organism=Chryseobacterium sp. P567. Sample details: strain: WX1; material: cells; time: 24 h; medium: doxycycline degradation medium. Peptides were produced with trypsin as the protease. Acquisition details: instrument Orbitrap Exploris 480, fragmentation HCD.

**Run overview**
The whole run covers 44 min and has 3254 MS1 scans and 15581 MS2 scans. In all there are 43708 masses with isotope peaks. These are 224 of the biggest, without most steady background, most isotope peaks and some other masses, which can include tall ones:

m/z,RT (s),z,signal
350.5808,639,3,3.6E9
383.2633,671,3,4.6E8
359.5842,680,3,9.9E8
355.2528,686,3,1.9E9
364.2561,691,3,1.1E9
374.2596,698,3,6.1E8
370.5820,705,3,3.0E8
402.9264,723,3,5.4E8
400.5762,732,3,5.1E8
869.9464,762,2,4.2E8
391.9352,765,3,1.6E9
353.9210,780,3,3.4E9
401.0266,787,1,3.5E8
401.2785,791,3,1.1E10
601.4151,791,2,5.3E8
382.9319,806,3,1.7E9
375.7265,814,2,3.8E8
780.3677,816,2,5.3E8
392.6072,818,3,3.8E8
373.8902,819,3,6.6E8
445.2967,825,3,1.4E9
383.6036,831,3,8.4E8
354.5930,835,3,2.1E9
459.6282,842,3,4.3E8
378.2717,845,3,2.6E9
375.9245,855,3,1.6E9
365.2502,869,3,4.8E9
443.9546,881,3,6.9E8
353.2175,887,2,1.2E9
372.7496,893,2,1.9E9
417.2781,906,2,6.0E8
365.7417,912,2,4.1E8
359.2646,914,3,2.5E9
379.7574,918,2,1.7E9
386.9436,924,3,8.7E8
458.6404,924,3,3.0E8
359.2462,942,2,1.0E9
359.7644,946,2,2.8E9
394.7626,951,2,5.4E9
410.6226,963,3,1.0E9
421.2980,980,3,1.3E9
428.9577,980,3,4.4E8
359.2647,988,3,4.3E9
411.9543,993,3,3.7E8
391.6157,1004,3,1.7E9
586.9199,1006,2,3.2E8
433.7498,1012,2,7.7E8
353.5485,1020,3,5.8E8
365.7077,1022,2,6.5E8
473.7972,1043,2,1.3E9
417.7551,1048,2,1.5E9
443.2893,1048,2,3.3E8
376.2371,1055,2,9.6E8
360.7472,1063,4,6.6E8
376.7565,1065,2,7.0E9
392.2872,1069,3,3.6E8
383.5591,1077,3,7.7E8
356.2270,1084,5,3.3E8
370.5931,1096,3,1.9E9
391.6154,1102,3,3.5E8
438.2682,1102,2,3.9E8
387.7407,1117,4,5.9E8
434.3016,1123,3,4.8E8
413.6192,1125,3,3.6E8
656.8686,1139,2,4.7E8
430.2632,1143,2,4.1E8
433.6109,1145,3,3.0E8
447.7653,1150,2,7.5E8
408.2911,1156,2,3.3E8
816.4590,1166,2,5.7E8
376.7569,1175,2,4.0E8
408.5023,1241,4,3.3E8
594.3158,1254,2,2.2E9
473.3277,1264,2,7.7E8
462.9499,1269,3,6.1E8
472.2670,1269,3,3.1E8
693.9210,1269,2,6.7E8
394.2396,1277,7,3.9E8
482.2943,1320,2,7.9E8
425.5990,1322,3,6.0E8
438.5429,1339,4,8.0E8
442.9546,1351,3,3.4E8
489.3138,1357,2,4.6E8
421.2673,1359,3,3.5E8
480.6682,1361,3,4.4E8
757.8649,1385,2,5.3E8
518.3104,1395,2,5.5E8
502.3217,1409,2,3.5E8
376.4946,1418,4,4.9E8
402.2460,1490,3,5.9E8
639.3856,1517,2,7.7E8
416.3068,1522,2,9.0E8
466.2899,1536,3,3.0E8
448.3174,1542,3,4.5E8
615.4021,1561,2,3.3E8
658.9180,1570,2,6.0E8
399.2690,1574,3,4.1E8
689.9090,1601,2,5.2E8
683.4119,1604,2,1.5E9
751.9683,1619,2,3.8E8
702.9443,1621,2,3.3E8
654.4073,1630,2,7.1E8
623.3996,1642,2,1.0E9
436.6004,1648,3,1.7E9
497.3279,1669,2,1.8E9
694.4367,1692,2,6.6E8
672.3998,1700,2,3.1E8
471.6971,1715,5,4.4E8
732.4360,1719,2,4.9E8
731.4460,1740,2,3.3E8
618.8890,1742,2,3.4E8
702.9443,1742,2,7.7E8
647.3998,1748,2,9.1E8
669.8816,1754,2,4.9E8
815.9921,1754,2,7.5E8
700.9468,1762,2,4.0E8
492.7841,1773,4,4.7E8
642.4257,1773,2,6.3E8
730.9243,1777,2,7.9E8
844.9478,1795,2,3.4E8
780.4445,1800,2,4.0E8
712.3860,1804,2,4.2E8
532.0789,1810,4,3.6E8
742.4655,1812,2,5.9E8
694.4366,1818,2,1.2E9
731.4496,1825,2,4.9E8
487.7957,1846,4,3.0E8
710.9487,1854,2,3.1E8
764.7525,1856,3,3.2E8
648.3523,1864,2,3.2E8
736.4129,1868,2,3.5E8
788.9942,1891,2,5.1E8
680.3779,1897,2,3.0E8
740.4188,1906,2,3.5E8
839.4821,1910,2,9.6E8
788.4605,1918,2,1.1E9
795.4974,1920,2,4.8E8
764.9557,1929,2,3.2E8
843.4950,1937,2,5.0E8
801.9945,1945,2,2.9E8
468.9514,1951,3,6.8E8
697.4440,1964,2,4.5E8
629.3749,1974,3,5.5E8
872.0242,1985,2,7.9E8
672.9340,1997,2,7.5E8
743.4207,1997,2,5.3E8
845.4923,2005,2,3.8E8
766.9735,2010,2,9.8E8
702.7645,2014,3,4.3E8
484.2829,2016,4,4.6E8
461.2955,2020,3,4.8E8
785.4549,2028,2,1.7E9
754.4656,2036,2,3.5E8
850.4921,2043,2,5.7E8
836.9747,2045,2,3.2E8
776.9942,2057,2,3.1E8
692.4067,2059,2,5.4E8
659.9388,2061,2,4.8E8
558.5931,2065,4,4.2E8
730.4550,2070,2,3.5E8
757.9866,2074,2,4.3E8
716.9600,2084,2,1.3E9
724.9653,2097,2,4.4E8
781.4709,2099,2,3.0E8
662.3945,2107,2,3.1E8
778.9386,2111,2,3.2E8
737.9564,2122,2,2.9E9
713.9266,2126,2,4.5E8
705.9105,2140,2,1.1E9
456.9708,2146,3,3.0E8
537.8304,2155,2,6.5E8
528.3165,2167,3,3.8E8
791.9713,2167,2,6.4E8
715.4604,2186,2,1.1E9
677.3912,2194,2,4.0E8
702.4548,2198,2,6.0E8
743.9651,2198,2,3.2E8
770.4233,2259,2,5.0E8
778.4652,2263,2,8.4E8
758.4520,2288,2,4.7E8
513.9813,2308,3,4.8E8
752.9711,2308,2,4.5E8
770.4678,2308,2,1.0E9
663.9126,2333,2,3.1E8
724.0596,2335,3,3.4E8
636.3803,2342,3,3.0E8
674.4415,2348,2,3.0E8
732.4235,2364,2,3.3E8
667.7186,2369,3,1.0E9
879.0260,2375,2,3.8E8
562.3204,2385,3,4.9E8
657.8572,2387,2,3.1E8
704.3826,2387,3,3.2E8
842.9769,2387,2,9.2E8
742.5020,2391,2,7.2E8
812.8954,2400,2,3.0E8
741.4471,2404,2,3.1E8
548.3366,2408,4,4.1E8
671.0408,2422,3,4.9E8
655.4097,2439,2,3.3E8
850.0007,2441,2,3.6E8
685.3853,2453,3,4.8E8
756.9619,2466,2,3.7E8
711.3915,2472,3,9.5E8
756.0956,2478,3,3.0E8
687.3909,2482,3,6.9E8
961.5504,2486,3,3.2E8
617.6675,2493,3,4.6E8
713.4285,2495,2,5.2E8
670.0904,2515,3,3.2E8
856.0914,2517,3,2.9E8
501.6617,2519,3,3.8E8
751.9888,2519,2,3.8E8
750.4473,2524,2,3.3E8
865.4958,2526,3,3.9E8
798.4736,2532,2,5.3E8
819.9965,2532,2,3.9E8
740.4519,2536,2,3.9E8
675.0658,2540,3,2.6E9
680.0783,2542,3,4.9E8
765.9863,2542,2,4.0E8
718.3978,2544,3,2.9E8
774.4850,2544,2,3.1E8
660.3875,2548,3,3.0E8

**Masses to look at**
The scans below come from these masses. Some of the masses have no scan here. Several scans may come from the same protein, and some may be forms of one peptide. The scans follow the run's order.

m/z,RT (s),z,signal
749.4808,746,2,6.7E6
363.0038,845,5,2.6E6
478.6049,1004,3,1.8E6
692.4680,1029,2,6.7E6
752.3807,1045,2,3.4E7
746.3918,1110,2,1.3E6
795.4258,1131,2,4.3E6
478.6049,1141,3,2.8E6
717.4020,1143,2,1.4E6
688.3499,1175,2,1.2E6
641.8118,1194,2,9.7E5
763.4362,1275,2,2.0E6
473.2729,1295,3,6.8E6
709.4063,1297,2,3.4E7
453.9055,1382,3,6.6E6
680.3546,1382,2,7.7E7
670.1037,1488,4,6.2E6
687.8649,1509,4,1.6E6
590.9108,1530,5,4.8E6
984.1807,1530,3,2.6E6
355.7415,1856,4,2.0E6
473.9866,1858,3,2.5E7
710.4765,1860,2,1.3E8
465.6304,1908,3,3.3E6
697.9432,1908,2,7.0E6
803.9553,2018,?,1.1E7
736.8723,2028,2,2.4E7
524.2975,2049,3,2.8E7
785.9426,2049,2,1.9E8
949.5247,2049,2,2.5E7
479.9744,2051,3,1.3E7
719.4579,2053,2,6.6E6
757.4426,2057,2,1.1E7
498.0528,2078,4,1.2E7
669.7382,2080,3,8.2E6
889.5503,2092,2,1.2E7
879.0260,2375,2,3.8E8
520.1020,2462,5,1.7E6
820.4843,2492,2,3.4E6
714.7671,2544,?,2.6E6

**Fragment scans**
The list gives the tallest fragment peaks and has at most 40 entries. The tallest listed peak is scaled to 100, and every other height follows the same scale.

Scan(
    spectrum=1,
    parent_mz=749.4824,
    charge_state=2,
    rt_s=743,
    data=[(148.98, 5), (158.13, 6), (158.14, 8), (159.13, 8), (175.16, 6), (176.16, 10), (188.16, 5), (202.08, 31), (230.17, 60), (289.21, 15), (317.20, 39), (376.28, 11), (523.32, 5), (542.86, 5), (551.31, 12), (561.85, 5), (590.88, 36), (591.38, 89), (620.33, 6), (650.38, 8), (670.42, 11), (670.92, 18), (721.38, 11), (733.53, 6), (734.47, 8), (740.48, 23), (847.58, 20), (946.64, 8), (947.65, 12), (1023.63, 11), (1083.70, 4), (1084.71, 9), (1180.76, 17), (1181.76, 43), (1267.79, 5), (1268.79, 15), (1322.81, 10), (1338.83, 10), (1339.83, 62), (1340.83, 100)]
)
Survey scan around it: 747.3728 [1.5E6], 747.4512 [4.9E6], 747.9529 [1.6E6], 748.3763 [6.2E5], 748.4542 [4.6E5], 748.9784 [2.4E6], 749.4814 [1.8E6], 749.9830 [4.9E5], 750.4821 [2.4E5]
Sequence: [+229.1629]-SPHVNK[+229.1629]K[+229.1629] at M+1
Reliability: almost certain, 99%
Explained peaks:
230.17	whole tag
289.21	a1
317.20	b1
376.28	y1
523.32	a3
551.31	b3
590.88	y6++
591.38	y6++ 13C
650.38	b4
733.53	y2
847.58	y3
946.64	y4
947.65	y4 13C
1083.70	y5
1084.71	y5 13C
1180.76	y6
1181.76	y6 13C

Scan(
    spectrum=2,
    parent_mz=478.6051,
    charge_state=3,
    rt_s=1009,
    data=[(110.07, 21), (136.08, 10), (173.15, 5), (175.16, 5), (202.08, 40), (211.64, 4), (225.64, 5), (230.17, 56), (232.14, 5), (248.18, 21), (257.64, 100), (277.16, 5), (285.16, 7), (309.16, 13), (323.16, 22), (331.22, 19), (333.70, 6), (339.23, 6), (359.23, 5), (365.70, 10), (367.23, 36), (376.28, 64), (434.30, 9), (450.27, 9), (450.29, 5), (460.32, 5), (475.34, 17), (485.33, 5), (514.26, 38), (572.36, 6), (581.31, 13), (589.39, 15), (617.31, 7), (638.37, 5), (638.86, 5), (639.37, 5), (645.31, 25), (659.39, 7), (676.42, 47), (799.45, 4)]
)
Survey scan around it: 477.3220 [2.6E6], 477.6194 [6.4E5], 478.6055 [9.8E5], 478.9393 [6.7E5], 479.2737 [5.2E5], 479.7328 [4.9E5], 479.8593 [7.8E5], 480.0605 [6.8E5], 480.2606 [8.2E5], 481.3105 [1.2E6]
Sequence: [+229.1629]-HM[+15.9949]MISNVK[+229.1629]
Reliability: almost certain, 99%
Explained peaks:
110.07	H immonium
230.17	whole tag
257.64	b2++
323.16	b3++
339.23	a1
367.23	b1
376.28	y1
450.27	b2-CH4SO
475.34	y2
514.26	b2
572.36	y3-NH3
581.31	b3-CH4SO
589.39	y3
617.31	a3
645.31	b3
659.39	y4-NH3
676.42	y4

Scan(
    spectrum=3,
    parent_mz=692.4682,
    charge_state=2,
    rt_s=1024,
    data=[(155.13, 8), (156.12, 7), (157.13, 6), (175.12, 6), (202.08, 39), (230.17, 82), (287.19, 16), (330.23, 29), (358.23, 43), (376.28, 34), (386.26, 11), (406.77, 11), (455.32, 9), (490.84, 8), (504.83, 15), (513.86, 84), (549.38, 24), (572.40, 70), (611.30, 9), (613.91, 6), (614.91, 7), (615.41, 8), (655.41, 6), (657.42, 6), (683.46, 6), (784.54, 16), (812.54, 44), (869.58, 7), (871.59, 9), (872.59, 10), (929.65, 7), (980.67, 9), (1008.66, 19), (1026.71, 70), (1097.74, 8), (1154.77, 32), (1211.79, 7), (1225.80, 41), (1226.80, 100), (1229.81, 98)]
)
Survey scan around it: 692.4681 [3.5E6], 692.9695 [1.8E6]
Sequence: [+229.1629]-GAPK[+229.1629]PVK[+229.1629]
Reliability: highly likely, 95%
Explained peaks:
230.17	whole tag
287.19	b1
330.23	a2
358.23	b2
376.28	y1
406.77	b4++
455.32	internal PK[+229.1629]
504.83	b6++
513.86	y5++
549.38	y6++
572.40	y3
683.46	p-H2O++
784.54	a4
812.54	b4
929.65	y4
980.67	a6
1008.66	b6
1026.71	y5
1097.74	y6

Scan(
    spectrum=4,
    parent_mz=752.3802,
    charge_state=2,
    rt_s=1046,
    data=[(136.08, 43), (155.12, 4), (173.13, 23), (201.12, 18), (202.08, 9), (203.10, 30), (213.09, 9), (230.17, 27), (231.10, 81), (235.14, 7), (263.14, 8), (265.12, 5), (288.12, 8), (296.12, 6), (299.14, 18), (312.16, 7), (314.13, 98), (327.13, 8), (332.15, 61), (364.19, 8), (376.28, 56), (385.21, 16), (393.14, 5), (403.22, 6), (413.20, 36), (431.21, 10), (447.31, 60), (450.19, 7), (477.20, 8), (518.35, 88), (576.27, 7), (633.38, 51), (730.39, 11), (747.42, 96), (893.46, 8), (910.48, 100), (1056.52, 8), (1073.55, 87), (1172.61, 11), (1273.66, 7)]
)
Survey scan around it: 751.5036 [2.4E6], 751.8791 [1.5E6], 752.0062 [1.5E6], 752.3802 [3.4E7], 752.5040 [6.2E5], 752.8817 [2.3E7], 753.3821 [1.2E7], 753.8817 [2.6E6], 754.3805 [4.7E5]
Sequence: TETVYYNDAAK[+229.1629]
Reliability: almost certain, 99%
Explained peaks:
136.08	Y immonium
173.13	internal TV-CO
201.12	internal TV
203.10	a2
213.09	b2-H2O
230.17	whole tag
231.10	b2
235.14	internal VY-CO
263.14	internal VY
299.14	internal YY-CO
314.13	b3-H2O
327.13	internal YY
332.15	b3
364.19	internal TVY
376.28	y1
393.14	internal YND
403.22	a4
413.20	b4-H2O
431.21	b4
447.31	y2
518.35	y3
576.27	b5-H2O
633.38	y4
730.39	y5-NH3
747.42	y5
893.46	y6-NH3
910.48	y6
1056.52	y7-NH3
1073.55	y7
1172.61	y8
1273.66	y9

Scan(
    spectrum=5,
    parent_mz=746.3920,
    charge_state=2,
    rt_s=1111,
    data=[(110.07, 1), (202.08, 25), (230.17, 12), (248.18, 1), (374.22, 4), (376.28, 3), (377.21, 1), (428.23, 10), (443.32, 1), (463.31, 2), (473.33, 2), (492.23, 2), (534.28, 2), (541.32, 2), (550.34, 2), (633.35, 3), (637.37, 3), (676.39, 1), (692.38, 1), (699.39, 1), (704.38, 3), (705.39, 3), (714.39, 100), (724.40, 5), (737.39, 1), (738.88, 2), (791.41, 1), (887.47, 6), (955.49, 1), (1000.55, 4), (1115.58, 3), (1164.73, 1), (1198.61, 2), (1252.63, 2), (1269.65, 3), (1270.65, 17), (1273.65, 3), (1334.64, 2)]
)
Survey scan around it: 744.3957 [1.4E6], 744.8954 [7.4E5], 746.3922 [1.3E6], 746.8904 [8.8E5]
Sequence: [+229.1629]-M[+15.9949]DIYSSSSK[+229.1629]
Reliability: highly likely, 90%
Explained peaks:
230.17	whole tag
376.28	y1
377.21	b1
428.23	b2-CH4SO
463.31	y2
492.23	b2
541.32	b3-CH4SO
550.34	y3
637.37	y4
704.38	b4-CH4SO
714.39	p-CH4SO++
724.40	y5
737.39	p-H2O++
791.41	b5-CH4SO
887.47	y6
1000.55	y7
1115.58	y8

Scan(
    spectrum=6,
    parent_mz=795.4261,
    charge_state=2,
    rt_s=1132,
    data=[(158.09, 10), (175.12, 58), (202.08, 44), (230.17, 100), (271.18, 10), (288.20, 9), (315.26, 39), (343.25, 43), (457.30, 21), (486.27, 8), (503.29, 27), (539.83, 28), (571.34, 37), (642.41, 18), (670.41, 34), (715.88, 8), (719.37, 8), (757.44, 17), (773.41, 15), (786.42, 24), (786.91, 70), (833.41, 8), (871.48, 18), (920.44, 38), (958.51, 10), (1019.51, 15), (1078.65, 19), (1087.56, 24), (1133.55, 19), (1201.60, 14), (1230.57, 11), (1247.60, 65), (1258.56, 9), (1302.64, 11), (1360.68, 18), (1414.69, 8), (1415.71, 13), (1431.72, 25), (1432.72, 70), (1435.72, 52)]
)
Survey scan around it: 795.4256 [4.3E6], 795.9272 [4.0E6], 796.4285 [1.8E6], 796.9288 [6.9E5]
Sequence: [+229.1629]-INNVSNSENTLR
Reliability: almost certain, 99%
Explained peaks:
158.09	y1-NH3
175.12	y1
230.17	whole tag
271.18	y2-NH3
288.20	y2
315.26	a1
343.25	b1
457.30	b2
486.27	y4-NH3
503.29	y4
571.34	b3
642.41	a4
670.41	b4
719.37	y6
757.44	b5
786.42	p-H2O++
786.91	p-NH3++
833.41	y7
871.48	b6
920.44	y8
958.51	b7
1019.51	y9
1087.56	b8
1133.55	y10
1201.60	b9
1230.57	y11-NH3
1247.60	y11
1302.64	b10

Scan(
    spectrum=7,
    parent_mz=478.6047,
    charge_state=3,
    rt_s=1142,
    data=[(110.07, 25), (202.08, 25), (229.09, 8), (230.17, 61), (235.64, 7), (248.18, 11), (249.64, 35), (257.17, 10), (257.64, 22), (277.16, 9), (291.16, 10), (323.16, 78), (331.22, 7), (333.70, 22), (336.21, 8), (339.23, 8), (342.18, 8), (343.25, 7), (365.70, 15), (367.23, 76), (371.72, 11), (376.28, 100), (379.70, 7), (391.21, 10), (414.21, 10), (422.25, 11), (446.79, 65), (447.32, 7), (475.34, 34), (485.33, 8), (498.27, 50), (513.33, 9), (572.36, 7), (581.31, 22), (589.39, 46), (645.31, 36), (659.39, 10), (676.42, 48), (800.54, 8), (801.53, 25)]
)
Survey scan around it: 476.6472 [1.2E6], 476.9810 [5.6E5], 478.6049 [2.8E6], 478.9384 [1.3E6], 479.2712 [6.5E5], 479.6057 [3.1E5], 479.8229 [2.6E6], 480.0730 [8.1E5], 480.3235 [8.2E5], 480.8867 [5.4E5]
The same precursor as scan 2, but 2 min later. A modification may sit on another residue here, which would move the fragments between the two sites. Recurring here: that scan's b1, b3, b3++, y1, y2, y3 and y4.
Sequence: [+229.1629]-HMM[+15.9949]ISNVK[+229.1629]
Reliability: highly likely, 95%
Explained peaks:
110.07	H immonium
230.17	whole tag
249.64	b2++
323.16	b3++
339.23	a1
367.23	b1
376.28	y1
379.70	b4++
414.21	b5-H2O++
475.34	y2
498.27	b2
572.36	y3-NH3
581.31	b3-CH4SO
589.39	y3
645.31	b3
659.39	y4-NH3
676.42	y4

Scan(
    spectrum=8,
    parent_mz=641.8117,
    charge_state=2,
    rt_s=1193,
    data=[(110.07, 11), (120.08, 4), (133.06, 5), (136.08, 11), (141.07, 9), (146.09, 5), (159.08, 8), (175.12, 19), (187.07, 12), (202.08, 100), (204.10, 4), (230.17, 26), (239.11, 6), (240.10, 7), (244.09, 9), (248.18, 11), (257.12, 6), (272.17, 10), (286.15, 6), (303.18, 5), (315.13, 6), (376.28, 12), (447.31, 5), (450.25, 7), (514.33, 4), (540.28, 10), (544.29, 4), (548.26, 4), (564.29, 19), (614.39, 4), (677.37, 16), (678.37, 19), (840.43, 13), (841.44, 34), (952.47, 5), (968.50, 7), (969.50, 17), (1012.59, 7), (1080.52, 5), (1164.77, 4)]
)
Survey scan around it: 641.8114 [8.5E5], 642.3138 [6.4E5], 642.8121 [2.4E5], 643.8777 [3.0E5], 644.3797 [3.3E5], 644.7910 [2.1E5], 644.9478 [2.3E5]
Sequence: ADQQYINFQR
Reliability: almost certain, 99%
Explained peaks:
120.08	F immonium
136.08	Y immonium
159.08	a2
175.12	y1
187.07	b2
286.15	y2-NH3
303.18	y2
315.13	b3
450.25	y3
564.29	y4
677.37	y5
840.43	y6
968.50	y7

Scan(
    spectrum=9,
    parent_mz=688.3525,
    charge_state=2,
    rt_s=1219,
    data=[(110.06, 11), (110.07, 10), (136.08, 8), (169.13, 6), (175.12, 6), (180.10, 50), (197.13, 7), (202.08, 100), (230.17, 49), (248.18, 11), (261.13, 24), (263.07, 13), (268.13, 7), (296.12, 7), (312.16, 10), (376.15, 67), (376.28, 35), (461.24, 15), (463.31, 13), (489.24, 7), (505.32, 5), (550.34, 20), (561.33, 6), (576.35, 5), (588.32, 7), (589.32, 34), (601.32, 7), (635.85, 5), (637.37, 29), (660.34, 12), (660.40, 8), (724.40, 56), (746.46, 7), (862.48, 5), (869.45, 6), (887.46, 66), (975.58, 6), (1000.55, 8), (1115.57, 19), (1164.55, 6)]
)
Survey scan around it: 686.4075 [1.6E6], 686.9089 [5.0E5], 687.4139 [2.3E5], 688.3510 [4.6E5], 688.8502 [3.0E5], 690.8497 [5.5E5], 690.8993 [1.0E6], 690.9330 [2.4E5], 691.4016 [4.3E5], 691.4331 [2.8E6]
Compared with scan 5, this peptide measures about 116.08 Da lighter. Recurring here: scan 5's y1, y2, y3, y4, y5, y6, y7 and y8. Moved by the same mass: that scan's b1 to 261.13 (b2 here), b2 to 376.15 (b3 here).
Sequence: LM[+15.9949]DIYSSSSK[+229.1629]
Reliability: almost certain, 99%
Explained peaks:
136.08	Y immonium
197.13	b2-CH4SO
230.17	whole tag
261.13	b2
263.07	internal M[+15.9949]D
312.16	b3-CH4SO
376.15	b3
376.28	y1
461.24	a4
463.31	y2
489.24	b4
550.34	y3
637.37	y4
724.40	y5
869.45	y6-H2O
887.46	y6
1000.55	y7
1115.57	y8

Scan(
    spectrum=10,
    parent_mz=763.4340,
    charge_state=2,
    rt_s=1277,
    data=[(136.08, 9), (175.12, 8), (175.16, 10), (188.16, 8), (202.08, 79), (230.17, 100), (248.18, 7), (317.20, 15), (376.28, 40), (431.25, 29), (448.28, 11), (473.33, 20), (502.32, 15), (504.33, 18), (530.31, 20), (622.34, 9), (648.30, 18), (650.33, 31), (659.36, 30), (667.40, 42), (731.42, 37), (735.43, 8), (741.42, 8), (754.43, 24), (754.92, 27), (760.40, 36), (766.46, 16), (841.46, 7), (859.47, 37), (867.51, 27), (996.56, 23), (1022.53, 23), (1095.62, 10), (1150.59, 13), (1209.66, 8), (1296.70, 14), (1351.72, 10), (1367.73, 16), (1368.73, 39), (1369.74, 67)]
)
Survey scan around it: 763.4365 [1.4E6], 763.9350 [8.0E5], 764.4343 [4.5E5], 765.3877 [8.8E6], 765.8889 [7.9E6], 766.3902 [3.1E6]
Sequence: [+229.1629]-SNVETVYQK[+229.1629]
Reliability: almost certain, 99%
Explained peaks:
136.08	Y immonium
230.17	whole tag
317.20	b1
376.28	y1
431.25	b2
502.32	a3
504.33	y2
530.31	b3
659.36	b4
667.40	y3
754.43	p-H2O++
754.92	p-NH3++
760.40	b5
766.46	y4
841.46	b6-H2O
859.47	b6
867.51	y5
996.56	y6
1022.53	b7
1095.62	y7
1150.59	b8
1209.66	y8

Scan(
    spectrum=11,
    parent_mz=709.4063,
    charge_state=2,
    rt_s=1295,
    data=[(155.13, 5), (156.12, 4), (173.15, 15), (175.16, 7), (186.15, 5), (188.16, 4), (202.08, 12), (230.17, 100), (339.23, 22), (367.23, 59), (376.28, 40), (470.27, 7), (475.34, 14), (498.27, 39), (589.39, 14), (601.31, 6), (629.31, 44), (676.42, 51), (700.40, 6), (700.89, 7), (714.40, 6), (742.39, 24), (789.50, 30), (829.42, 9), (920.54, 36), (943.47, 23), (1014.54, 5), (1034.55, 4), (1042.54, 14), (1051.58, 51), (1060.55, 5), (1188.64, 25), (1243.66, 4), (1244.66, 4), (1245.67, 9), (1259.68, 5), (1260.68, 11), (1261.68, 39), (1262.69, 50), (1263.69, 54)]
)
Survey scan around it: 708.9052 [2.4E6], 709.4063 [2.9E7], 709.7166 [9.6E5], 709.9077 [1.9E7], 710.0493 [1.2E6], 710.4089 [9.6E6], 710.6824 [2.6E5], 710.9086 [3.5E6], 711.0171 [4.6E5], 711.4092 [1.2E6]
Relative to scan 7, the neutral mass is about 15.99 Da lighter. The peaks in common include that scan's b1, b2, y1, y2, y3 and y4. Shifted by that mass: scan 7's b3 to 629.31.
Sequence: [+229.1629]-HMMISNVK[+229.1629]
Reliability: almost certain, 99%
Explained peaks:
230.17	whole tag
339.23	a1
367.23	b1
376.28	y1
470.27	a2
475.34	y2
498.27	b2
589.39	y3
601.31	a3
629.31	b3
676.42	y4
700.40	p-H2O++
700.89	p-NH3++
714.40	a4
742.39	b4
789.50	y5
829.42	b5
920.54	y6
943.47	b6
1014.54	a7
1034.55	y7-NH3
1042.54	b7
1051.58	y7

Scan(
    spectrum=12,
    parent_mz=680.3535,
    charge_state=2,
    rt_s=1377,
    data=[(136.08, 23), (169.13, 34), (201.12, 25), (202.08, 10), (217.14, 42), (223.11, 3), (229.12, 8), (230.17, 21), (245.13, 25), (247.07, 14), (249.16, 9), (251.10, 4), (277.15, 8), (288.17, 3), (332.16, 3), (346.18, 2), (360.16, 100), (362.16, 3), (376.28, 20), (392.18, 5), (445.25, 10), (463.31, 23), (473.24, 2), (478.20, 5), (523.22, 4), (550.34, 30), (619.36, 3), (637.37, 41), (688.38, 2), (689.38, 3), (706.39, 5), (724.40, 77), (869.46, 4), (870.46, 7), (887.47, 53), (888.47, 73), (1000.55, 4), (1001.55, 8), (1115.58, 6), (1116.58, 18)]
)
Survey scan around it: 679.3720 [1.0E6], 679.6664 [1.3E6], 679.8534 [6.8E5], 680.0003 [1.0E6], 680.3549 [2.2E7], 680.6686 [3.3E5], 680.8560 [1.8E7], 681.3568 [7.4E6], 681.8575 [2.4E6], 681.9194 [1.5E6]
Relative to scan 9, the neutral mass is about 16.00 Da lighter. Recurring here: scan 9's y1, y2, y3, y4, y5, y6, y7 and y8. Shifted by that mass: scan 9's b2 to 245.13, b3 to 360.16, b4 to 473.24.
Sequence: LMDIYSSSSK[+229.1629]
Reliability: almost certain, 99%
Explained peaks:
136.08	Y immonium
201.12	internal DI-CO
217.14	a2
223.11	internal YS-CO
229.12	internal DI
230.17	whole tag
245.13	b2
247.07	internal MD
249.16	internal IY-CO
251.10	internal YS
277.15	internal IY
332.16	a3
360.16	b3
376.28	y1
392.18	internal DIY
445.25	a4
463.31	y2
473.24	b4
523.22	internal MDIY
550.34	y3
619.36	y4-H2O
637.37	y4
706.39	y5-H2O
724.40	y5
869.46	y6-H2O
887.47	y6
1000.55	y7
1115.58	y8

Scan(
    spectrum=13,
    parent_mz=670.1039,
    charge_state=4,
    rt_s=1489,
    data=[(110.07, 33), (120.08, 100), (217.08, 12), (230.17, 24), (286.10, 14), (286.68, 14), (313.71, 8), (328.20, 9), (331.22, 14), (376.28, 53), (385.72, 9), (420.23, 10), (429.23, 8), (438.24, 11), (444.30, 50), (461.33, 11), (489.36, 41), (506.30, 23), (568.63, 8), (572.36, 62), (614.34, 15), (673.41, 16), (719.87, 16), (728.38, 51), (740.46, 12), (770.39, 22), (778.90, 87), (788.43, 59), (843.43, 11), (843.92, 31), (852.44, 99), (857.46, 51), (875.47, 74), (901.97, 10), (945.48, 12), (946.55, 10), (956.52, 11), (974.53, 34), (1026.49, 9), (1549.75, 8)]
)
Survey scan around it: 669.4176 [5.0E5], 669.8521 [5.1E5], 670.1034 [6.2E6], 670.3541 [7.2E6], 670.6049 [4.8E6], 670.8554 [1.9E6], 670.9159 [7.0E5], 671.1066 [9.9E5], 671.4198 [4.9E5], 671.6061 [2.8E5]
Sequence: [+229.1629]-TIQTDSVFTNNTDRDNHLK[+229.1629]
Reliability: almost certain, 99%
Explained peaks:
110.07	H immonium
120.08	F immonium
217.08	internal TD
230.17	whole tag
313.71	y3++
331.22	b1
376.28	y1
444.30	b2
489.36	y2
506.30	y6++
568.63	y12+++
572.36	b3
614.34	y8++
673.41	b4
719.87	y10-NH3++
728.38	y10++
740.46	y4
770.39	y11-NH3++
778.90	y11++
788.43	b5
843.43	y12-H2O++
843.92	y12-NH3++
852.44	y12++
857.46	b6-H2O
875.47	b6
901.97	y13++
945.48	y14++
956.52	b7-H2O
974.53	b7
1026.49	b16++

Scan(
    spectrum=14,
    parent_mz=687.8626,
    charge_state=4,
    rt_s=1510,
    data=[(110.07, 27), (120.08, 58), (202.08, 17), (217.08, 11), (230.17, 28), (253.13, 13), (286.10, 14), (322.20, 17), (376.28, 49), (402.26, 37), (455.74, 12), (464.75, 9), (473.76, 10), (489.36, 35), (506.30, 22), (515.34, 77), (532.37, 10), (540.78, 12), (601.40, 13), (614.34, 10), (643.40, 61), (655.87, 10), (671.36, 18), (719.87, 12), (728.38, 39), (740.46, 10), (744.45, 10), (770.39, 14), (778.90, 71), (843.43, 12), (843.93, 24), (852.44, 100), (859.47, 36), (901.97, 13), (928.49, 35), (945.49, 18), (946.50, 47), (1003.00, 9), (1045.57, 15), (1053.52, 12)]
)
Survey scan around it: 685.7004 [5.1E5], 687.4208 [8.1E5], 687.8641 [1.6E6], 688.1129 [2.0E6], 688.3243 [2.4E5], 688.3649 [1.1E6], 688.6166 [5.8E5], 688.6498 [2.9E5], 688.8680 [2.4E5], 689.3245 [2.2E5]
Compared with scan 13, this peptide measures about 71.03 Da heavier. Shared peaks include scan 13's y4, y6++, y8++, y10++, y11++, y12++, y13++ and y14++. Moved by the same mass: that scan's b1 to 402.26 (b2 here), b2 to 515.34 (b3 here), b3 to 643.40 (b4 here), b4 to 744.45 (b5 here), b5 to 859.47 (b6 here).
Sequence: [+229.1629]-ATIQTDSVFTNNTDRDNHLK[+229.1629]
Reliability: almost certain, 99%
Explained peaks:
110.07	H immonium
120.08	F immonium
217.08	internal TD
230.17	whole tag
376.28	y1
402.26	b2
489.36	y2
506.30	y6++
515.34	b3
614.34	y8++
643.40	b4
671.36	y9++
719.87	y10-NH3++
728.38	y10++
740.46	y4
744.45	b5
770.39	y11-NH3++
778.90	y11++
843.43	y12-H2O++
843.93	y12-NH3++
852.44	y12++
859.47	b6
901.97	y13++
928.49	b7-H2O
945.49	y14++
946.50	b7
1003.00	y15++
1045.57	b8
1053.52	y16++

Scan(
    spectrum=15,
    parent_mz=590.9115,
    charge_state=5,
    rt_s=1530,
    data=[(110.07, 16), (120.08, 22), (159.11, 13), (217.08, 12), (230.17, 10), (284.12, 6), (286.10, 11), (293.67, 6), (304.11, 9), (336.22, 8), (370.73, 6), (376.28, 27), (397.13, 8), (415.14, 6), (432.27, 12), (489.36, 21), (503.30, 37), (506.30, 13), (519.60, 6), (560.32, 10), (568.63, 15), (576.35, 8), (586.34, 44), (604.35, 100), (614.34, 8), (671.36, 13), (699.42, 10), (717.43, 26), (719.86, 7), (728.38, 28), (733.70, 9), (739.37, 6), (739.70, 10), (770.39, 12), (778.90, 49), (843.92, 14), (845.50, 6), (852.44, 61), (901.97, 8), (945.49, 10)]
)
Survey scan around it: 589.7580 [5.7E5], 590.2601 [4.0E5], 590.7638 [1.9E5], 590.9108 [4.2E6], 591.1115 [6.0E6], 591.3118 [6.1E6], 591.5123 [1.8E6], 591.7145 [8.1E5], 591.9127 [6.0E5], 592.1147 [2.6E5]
Against scan 14, the neutral mass is about 202.10 Da heavier. Shared peaks include scan 14's y6++, y8++, y9++, y10++, y11++, y12++, y13++ and y14++. Shifted by that mass: scan 14's b2 to 604.35 (b4 here), b3 to 717.43 (b5 here), b4 to 845.50 (b6 here).
Sequence: [+229.1629]-TTATIQTDSVFTNNTDRDNHLK[+229.1629]
Reliability: almost certain, 99%
Explained peaks:
110.07	H immonium
120.08	F immonium
217.08	internal TD
230.17	whole tag
286.10	internal TDS-H2O
304.11	internal TDS
370.73	y4++
376.28	y1
432.27	b2
489.36	y2
503.30	b3
506.30	y6++
519.60	y11+++
568.63	y12+++
576.35	a4
586.34	b4-H2O
604.35	b4
614.34	y8++
671.36	y9++
699.42	b5-H2O
717.43	b5
719.86	y10-NH3++
728.38	y10++
770.39	y11-NH3++
778.90	y11++
843.92	y12-NH3++
845.50	b6
852.44	y12++
901.97	y13++
945.49	y14++

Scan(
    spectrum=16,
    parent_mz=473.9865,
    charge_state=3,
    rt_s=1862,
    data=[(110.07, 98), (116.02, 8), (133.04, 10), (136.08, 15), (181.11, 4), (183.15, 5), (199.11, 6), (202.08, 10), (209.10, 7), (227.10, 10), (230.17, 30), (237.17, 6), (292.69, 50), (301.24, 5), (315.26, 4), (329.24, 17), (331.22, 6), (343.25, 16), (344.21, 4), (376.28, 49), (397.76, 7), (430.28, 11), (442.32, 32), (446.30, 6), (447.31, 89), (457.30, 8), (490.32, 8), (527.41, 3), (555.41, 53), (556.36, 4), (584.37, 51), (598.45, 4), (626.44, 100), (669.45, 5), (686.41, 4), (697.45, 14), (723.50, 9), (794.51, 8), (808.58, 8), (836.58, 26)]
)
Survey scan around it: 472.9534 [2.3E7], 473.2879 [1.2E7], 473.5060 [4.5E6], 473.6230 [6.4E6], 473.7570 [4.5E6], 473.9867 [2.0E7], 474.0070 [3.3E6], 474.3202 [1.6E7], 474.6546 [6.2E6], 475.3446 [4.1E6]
Sequence: [+229.1629]-VILAPLHAK[+229.1629]
Reliability: almost certain, 99%
Explained peaks:
110.07	H immonium
181.11	internal HA-CO
209.10	internal HA
230.17	whole tag
292.69	y3++
301.24	a1
329.24	b1
376.28	y1
397.76	y5++
430.28	y2-NH3
442.32	b2
447.31	y2
527.41	a3
555.41	b3
584.37	y3
598.45	a4
626.44	b4
697.45	y4
723.50	b5
794.51	y5
808.58	a6
836.58	b6

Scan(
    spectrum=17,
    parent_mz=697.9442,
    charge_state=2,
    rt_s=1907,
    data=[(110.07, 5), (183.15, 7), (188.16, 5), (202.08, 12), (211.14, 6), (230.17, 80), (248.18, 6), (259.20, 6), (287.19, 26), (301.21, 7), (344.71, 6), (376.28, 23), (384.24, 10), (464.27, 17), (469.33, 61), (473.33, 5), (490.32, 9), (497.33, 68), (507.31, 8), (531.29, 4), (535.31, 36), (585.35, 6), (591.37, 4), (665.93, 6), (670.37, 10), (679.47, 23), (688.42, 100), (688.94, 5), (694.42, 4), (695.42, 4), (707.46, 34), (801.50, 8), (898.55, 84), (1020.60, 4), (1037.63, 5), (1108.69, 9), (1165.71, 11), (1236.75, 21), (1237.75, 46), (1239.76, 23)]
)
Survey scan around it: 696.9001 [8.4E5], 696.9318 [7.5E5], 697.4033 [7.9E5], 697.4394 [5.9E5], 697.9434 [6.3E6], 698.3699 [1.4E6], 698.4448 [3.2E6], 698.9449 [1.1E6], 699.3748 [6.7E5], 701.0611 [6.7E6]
Sequence: [+229.1629]-GPIPLPTNK[+229.1629]
Reliability: almost certain, 99%
Explained peaks:
183.15	internal PI-CO
211.14	internal PI
230.17	whole tag
259.20	a1
287.19	b1
344.71	y4++
376.28	y1
384.24	b2
469.33	a3
490.32	y2
497.33	b3
591.37	y3
679.47	a5
688.42	y4
688.94	p-H2O++
707.46	b5
801.50	y5
898.55	y6
1108.69	y8

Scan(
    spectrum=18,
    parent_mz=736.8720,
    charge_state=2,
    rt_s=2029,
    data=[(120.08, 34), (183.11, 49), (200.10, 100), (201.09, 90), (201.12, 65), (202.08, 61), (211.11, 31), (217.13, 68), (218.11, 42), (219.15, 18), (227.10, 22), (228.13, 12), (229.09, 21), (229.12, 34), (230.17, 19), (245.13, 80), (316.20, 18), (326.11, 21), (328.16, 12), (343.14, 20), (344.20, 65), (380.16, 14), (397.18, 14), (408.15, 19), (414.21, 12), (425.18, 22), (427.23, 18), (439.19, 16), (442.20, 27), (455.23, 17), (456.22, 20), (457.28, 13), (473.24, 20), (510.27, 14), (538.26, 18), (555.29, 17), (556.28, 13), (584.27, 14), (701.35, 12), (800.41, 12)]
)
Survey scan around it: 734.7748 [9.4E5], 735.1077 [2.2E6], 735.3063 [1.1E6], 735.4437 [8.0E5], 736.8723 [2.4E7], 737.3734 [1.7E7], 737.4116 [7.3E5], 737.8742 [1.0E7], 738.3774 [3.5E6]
Sequence: EVEPFVLGGNNVQA
Reliability: about even, 60%
Explained peaks:
120.08	F immonium
200.10	y2-H2O
201.09	y2-NH3
201.12	a2
211.11	b2-H2O
218.11	y2
228.13	internal LGG
229.09	internal GGN
229.12	b2
328.16	internal NNV
343.14	internal GGNN
344.20	internal PFV
456.22	internal NNVQ
457.28	internal PFVL
473.24	internal VEPF
584.27	b5-H2O
701.35	b6

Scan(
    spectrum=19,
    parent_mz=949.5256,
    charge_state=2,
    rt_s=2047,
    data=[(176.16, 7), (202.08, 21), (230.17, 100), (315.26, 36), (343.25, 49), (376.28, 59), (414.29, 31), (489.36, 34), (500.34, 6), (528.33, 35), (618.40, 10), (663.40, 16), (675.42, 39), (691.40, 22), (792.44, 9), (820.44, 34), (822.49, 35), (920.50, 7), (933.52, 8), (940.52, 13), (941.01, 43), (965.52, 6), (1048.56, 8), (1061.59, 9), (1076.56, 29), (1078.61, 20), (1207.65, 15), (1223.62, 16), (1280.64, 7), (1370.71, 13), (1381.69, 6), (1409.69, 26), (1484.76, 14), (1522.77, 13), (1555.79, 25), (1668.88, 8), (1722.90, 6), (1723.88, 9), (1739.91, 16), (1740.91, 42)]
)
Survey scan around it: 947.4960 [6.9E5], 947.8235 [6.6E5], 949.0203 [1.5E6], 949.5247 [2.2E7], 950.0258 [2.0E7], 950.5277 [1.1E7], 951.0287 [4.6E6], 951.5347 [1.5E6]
Sequence: [+229.1629]-IANYEQQFGEIK[+229.1629]
Reliability: almost certain, 99%
Explained peaks:
230.17	whole tag
315.26	a1
343.25	b1
376.28	y1
414.29	b2
489.36	y2
500.34	a3
528.33	b3
618.40	y3
663.40	a4
675.42	y4
691.40	b4
792.44	a5
820.44	b5
822.49	y5
933.52	y6-NH3
940.52	p-H2O++
941.01	p-NH3++
1048.56	a7
1061.59	y7-NH3
1076.56	b7
1078.61	y7
1207.65	y8
1223.62	b8
1280.64	b9
1370.71	y9
1381.69	a10
1409.69	b10
1484.76	y10
1522.77	b11
1555.79	y11

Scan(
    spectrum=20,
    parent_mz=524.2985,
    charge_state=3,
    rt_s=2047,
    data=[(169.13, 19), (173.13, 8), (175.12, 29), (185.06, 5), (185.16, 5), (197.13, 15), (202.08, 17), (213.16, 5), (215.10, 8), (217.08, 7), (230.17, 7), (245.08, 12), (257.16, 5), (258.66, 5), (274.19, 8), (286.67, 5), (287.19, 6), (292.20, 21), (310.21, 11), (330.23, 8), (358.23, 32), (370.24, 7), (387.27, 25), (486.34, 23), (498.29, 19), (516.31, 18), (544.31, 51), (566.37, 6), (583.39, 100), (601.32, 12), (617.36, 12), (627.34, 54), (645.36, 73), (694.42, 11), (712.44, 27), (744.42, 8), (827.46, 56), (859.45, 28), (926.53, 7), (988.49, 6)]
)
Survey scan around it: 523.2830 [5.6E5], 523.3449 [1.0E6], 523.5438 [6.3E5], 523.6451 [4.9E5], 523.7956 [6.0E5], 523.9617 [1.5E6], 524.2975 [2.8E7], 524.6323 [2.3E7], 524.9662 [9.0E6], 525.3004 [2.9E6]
Sequence: [+229.1629]-GAWTVDEPVLVR
Reliability: almost certain, 99%
Explained peaks:
169.13	internal PV-CO
175.12	y1
185.16	internal VL-CO
197.13	internal PV
213.16	internal VL
215.10	internal VD
217.08	internal DE-CO
230.17	whole tag
245.08	internal DE
257.16	y2-NH3
274.19	y2
287.19	b1
292.20	y5++
310.21	internal PVL
330.23	a2
358.23	b2
370.24	y3-NH3
387.27	y3
486.34	y4
516.31	a3
544.31	b3
566.37	y5-NH3
583.39	y5
617.36	a4
627.34	b4-H2O
645.36	b4
694.42	y6-H2O
712.44	y6
744.42	b5
827.46	y7
859.45	b6
926.53	y8
988.49	b7

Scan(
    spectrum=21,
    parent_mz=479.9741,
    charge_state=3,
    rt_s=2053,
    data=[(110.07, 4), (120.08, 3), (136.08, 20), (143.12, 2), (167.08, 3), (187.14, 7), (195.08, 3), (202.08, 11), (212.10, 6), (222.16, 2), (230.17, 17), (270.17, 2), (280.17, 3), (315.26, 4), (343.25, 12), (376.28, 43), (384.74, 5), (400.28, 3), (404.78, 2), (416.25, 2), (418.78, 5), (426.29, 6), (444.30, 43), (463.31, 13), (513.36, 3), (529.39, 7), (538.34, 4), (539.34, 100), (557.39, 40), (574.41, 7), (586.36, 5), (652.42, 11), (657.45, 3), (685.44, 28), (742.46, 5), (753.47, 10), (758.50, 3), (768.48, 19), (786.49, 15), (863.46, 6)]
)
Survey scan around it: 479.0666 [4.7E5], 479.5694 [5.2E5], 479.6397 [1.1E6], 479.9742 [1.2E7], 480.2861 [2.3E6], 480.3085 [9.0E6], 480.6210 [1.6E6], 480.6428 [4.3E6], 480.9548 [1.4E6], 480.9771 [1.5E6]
Sequence: [+229.1629]-ITIQTIYK[+229.1629]
Reliability: almost certain, 99%
Explained peaks:
136.08	Y immonium
230.17	whole tag
270.17	y2++
315.26	a1
343.25	b1
376.28	y1
426.29	b2-H2O
444.30	b2
529.39	a3
539.34	y2
557.39	b3
652.42	y3
657.45	a4
685.44	b4
753.47	y4
758.50	a5
768.48	b5-H2O
786.49	b5

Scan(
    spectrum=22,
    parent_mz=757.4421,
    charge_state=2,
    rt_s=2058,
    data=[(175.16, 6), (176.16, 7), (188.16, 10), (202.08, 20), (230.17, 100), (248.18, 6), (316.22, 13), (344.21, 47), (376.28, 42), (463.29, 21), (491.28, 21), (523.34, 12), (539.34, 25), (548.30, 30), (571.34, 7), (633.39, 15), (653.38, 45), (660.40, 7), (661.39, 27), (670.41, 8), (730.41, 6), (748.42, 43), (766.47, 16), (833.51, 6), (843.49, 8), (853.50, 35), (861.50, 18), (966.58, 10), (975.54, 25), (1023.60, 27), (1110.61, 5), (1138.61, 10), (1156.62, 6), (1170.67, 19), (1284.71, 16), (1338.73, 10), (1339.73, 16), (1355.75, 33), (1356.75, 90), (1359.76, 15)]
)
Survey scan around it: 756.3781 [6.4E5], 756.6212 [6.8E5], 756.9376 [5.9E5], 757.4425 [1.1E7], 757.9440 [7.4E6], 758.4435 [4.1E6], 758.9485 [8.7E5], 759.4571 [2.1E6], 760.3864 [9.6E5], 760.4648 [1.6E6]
Sequence: [+229.1629]-NFGLSINYK[+229.1629]
Reliability: more likely than not, 65%
Alternative assignments: [+229.1629]-NFGISINYK[+229.1629] (less likely, 35%)
Mass alone cannot separate the I and L versions.
Explained peaks (best match):
230.17	whole tag
316.22	a1
344.21	b1
376.28	y1
463.29	a2
491.28	b2
539.34	y2
548.30	b3
633.39	a4
653.38	y3
661.39	b4
730.41	b5-H2O
748.42	b5
766.47	y4
833.51	a6
843.49	b6-H2O
853.50	y5
861.50	b6
966.58	y6
975.54	b7
1023.60	y7
1110.61	a8
1138.61	b8
1170.67	y8

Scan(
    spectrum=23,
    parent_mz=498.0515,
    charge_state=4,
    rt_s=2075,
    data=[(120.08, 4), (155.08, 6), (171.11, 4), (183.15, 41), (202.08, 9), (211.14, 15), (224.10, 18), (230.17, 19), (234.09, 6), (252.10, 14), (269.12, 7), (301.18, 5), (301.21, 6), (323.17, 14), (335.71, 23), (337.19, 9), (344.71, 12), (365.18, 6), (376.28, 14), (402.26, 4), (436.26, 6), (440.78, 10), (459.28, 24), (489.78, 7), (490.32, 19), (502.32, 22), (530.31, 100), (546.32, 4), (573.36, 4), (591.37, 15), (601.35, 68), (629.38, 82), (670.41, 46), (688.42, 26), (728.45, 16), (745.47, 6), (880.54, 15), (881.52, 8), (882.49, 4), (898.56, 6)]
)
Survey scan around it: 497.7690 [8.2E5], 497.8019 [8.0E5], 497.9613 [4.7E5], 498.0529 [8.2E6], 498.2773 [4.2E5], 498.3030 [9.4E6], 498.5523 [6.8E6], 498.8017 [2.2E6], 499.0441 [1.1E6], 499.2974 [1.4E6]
Sequence: unidentified

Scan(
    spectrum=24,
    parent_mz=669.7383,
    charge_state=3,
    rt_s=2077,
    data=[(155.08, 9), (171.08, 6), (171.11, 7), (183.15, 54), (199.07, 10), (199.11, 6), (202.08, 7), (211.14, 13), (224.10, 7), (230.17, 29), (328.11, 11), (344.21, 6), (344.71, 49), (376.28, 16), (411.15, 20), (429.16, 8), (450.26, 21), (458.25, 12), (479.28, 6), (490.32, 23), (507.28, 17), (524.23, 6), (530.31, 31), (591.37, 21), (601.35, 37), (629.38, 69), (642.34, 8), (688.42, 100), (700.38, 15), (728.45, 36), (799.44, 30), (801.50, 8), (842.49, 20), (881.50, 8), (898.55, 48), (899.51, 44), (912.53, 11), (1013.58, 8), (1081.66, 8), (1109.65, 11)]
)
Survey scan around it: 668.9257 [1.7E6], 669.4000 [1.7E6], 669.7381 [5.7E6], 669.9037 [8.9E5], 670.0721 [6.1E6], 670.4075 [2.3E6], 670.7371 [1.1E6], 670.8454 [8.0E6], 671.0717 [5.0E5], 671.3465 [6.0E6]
Compared with scan 17, this peptide measures about 612.32 Da heavier. Recurring here: scan 17's y1, y2, y3, y4, y4++, y5 and y6. Moved by the same mass: scan 17's b1 to 899.51 (b8 here), b3 to 1109.65 (b10 here).
Sequence: [+229.1629]-ATGAVVNGPIPLPTNK[+229.1629]
Reliability: almost certain, 99%
Explained peaks:
155.08	internal GP
171.11	internal AV
183.15	internal PI-CO
199.11	internal PT
211.14	internal PI
230.17	whole tag
344.71	y4++
376.28	y1
490.32	y2
530.31	b4
591.37	y3
629.38	b5
688.42	y4
728.45	b6
801.50	y5
842.49	b7
881.50	b8-H2O
898.55	y6
899.51	b8
1081.66	a10
1109.65	b10

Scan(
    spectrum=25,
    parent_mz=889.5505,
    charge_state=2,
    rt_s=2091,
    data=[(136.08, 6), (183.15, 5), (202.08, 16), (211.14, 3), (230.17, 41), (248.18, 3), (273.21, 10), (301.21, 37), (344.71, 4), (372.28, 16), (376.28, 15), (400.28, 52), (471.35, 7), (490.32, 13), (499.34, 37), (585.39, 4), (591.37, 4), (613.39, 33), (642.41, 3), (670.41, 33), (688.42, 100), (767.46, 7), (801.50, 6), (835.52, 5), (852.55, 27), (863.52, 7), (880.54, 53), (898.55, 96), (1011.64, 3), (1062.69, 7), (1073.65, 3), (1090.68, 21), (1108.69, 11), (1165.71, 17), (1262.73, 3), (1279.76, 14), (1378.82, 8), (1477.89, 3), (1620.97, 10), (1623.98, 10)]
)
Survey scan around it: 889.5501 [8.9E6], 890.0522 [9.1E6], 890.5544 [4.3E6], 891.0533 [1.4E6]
Against scan 24, the neutral mass is about 229.11 Da lighter. The peaks in common include that scan's y1, y2, y3, y4, y5 and y6. Shifted by that mass: that scan's b4 to 301.21 (b1 here), b5 to 400.28 (b2 here), b6 to 499.34 (b3 here), b7 to 613.39 (b4 here), b8 to 670.41 (b5 here).
Sequence: [+229.1629]-AVVNGPIPLPTNK[+229.1629]
Reliability: almost certain, 99%
Explained peaks:
183.15	internal PI-CO
211.14	internal PI
230.17	whole tag
273.21	a1
301.21	b1
372.28	a2
376.28	y1
400.28	b2
471.35	a3
490.32	y2
499.34	b3
585.39	a4
591.37	y3
613.39	b4
642.41	a5
670.41	b5
688.42	y4
767.46	b6
801.50	y5
852.55	a7
863.52	b7-NH3
880.54	b7
898.55	y6
1011.64	y7
1062.69	a9
1073.65	b9-NH3
1090.68	b9
1108.69	y8
1165.71	y9
1262.73	y10-NH3
1279.76	y10
1378.82	y11
1477.89	y12

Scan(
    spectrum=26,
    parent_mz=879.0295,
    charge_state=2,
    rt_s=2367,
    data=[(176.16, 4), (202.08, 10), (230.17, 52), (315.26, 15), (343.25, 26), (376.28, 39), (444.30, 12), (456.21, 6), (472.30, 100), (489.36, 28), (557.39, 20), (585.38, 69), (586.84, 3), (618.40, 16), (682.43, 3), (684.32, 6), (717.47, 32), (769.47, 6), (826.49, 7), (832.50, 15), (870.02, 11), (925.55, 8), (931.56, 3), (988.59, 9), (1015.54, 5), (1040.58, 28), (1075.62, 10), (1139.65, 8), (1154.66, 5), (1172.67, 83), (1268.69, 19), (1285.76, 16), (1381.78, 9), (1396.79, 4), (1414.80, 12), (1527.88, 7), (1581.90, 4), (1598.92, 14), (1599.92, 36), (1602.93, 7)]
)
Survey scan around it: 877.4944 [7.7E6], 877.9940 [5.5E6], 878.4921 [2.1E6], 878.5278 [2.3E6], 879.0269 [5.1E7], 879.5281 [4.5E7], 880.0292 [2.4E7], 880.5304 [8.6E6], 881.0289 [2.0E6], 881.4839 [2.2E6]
Sequence: [+229.1629]-LELPSGVDVEIK[+229.1629]
Reliability: almost certain, 99%
Explained peaks:
230.17	whole tag
315.26	a1
343.25	b1
376.28	y1
444.30	a2
456.21	internal PSGVD
472.30	b2
489.36	y2
557.39	a3
585.38	b3
586.84	y9++
618.40	y3
682.43	b4
717.47	y4
769.47	b5
826.49	b6
832.50	y5
870.02	p-H2O++
925.55	b7
931.56	y6
988.59	y7
1040.58	b8
1075.62	y8
1139.65	b9
1154.66	y9-H2O
1172.67	y9
1268.69	b10
1285.76	y10
1381.78	b11
1396.79	y11-H2O
1414.80	y11

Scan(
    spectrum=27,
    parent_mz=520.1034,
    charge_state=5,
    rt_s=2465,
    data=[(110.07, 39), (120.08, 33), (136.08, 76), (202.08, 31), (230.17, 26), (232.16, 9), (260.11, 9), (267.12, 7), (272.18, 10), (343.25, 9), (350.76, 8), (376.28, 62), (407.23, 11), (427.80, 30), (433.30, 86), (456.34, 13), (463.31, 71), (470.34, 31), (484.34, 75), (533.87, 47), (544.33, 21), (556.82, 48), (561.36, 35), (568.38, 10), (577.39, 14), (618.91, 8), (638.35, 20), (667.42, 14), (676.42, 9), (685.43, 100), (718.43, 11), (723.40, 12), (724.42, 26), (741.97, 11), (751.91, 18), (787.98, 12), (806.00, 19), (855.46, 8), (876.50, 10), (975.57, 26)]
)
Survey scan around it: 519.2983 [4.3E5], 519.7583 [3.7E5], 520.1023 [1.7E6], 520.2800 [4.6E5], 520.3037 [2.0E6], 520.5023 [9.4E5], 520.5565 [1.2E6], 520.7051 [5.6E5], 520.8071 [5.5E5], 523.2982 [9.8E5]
Sequence: [+229.1629]-K[+229.1629]LPGLVSTDIAGMMYQGK[+229.1629]
Reliability: almost certain, 99%
Explained peaks:
136.08	Y immonium
230.17	whole tag
260.11	internal AGM
350.76	b2++
376.28	y1
427.80	b4++
433.30	y2
484.34	b5++
533.87	b6++
544.33	y3-NH3
561.36	y3
568.38	b7-H2O++
577.39	b7++
618.91	b8-H2O++
676.42	b9-H2O++
685.43	b9++
724.42	y4
741.97	b10++
806.00	b12++
855.46	y5

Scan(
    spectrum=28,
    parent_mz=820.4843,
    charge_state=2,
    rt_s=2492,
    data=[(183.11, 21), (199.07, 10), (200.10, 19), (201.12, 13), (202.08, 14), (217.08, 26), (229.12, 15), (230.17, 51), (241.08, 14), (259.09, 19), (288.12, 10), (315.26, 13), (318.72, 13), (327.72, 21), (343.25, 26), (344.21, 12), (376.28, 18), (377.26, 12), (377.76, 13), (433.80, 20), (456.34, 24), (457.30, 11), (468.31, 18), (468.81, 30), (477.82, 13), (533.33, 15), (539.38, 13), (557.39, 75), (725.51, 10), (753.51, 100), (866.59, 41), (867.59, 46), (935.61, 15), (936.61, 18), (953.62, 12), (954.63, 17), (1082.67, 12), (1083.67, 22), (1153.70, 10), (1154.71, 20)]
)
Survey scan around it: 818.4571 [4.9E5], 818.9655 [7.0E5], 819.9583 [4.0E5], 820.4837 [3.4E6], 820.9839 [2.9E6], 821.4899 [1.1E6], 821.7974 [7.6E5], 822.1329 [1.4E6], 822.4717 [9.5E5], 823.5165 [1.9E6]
Sequence: [+229.1629]-NILANFTNFK[+229.1629]
Reliability: less likely, 25%
Explained peaks:
230.17	whole tag
344.21	b1
376.28	y1
457.30	b2

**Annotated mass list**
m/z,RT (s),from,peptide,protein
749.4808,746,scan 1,[+229.1629]-SPHVNK[+229.1629]K[+229.1629] at M+1,rpsJ
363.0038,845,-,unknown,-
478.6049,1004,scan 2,[+229.1629]-HM[+15.9949]MISNVK[+229.1629],Polyisoprenoid-binding protein (A0A411DPE3)
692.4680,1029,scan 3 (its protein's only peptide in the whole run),[+229.1629]-GAPK[+229.1629]PVK[+229.1629],Alkylphosphonate utilization protein (A0AAD0YVL2) (rests on one peptide)
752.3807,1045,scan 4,TETVYYNDAAK[+229.1629],LemA family protein (A0A411DPE2)
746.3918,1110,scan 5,[+229.1629]-M[+15.9949]DIYSSSSK[+229.1629],rpsJ
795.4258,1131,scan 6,[+229.1629]-INNVSNSENTLR,ribB
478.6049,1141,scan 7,[+229.1629]-HMM[+15.9949]ISNVK[+229.1629],Polyisoprenoid-binding protein (A0A411DPE3)
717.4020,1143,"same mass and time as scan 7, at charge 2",[+229.1629]-HMM[+15.9949]ISNVK[+229.1629],Polyisoprenoid-binding protein (A0A411DPE3)
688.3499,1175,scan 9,LM[+15.9949]DIYSSSSK[+229.1629],rpsJ
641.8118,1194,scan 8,ADQQYINFQR,LemA family protein (A0A411DPE2)
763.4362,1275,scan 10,[+229.1629]-SNVETVYQK[+229.1629],LemA family protein (A0A411DPE2)
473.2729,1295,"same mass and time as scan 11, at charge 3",[+229.1629]-HMMISNVK[+229.1629],Polyisoprenoid-binding protein (A0A411DPE3)
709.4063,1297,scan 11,[+229.1629]-HMMISNVK[+229.1629],Polyisoprenoid-binding protein (A0A411DPE3)
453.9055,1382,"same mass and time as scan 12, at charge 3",LMDIYSSSSK[+229.1629],rpsJ
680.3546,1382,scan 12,LMDIYSSSSK[+229.1629],rpsJ
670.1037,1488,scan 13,[+229.1629]-TIQTDSVFTNNTDRDNHLK[+229.1629],Polyisoprenoid-binding protein (A0A411DPE3)
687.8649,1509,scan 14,[+229.1629]-ATIQTDSVFTNNTDRDNHLK[+229.1629],Polyisoprenoid-binding protein (A0A411DPE3)
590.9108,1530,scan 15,[+229.1629]-TTATIQTDSVFTNNTDRDNHLK[+229.1629],Polyisoprenoid-binding protein (A0A411DPE3)
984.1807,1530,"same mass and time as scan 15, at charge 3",[+229.1629]-TTATIQTDSVFTNNTDRDNHLK[+229.1629],Polyisoprenoid-binding protein (A0A411DPE3)
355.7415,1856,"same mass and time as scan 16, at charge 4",[+229.1629]-VILAPLHAK[+229.1629],DUF3467 domain-containing protein (A0A1Z3W4W6)
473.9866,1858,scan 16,[+229.1629]-VILAPLHAK[+229.1629],DUF3467 domain-containing protein (A0A1Z3W4W6)
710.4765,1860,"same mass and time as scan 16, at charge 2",[+229.1629]-VILAPLHAK[+229.1629],DUF3467 domain-containing protein (A0A1Z3W4W6)
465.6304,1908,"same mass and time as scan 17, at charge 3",[+229.1629]-GPIPLPTNK[+229.1629],rpsJ
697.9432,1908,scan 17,[+229.1629]-GPIPLPTNK[+229.1629],rpsJ
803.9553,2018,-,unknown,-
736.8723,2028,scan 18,EVEPFVLGGNNVQA (uncertain),"DUF3467 domain-containing protein (A0A1Z3W4W6), if the peptide is right"
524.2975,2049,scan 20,[+229.1629]-GAWTVDEPVLVR,a variant or close relative of ribB
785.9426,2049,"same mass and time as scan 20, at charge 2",[+229.1629]-GAWTVDEPVLVR,a variant or close relative of ribB
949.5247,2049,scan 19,[+229.1629]-IANYEQQFGEIK[+229.1629],DUF3467 domain-containing protein (A0A1Z3W4W6)
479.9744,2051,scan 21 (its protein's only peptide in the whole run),[+229.1629]-ITIQTIYK[+229.1629],ATPase (A0A411DLB6) (rests on one peptide)
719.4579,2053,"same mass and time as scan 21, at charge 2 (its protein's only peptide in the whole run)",[+229.1629]-ITIQTIYK[+229.1629],ATPase (A0A411DLB6) (rests on one peptide)
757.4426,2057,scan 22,[+229.1629]-NFGLSINYK[+229.1629] (I or L uncertain),TonB-dependent receptor (A0A411DP26)
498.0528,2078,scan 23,unknown,-
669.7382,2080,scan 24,[+229.1629]-ATGAVVNGPIPLPTNK[+229.1629],rpsJ
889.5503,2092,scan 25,[+229.1629]-AVVNGPIPLPTNK[+229.1629],rpsJ
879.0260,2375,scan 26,[+229.1629]-LELPSGVDVEIK[+229.1629],rpsJ
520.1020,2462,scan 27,[+229.1629]-K[+229.1629]LPGLVSTDIAGMMYQGK[+229.1629],TonB-dependent receptor (A0A411DP26)
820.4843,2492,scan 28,[+229.1629]-NILANFTNFK[+229.1629] (only a guess),"LemA family protein (A0A411DPE2), if the peptide is right"
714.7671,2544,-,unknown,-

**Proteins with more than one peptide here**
- Scans 1, 5, 9, 12, 17, 24, 25 and 26: 7 peptides of Small ribosomal subunit protein uS10 (rpsJ, A0A0N0ZUR8, Chryseobacterium indologenes). These scans cover residues 30-45, 53-59, 72-81 and 89-100 of its 101 residues.
- Scans 2, 7, 11, 13, 14 and 15: 4 peptides of Polyisoprenoid-binding protein (EU348_13905, A0A411DPE3, Chryseobacterium indologenes). These scans cover residues 20-27 and 49-70 of its 170 residues.
- Scans 4, 8 and 10: 3 peptides of LemA family protein (EU348_13980, A0A411DPE2, Chryseobacterium indologenes). These scans cover residues 46-54, 131-140 and 151-161 of its 201 residues. Scan 28 may belong here too.
- Scans 6 and 20: 2 peptides of 3,4-dihydroxy-2-butanone 4-phosphate synthase (ribB, A0A411DK72, Chryseobacterium indologenes) or of its close relatives.
- Scans 16 and 19: 2 peptides of DUF3467 domain-containing protein (EG352_12245, A0A1Z3W4W6, Chryseobacterium indologenes). These scans cover residues 58-66 and 76-87 of its 101 residues. Scan 18 may belong here too.
- Scans 22 and 27: 2 peptides of TonB-dependent receptor (EU348_13165, A0A411DP26, Chryseobacterium indologenes). These scans cover residues 70-87 and 702-710 of its 741 residues.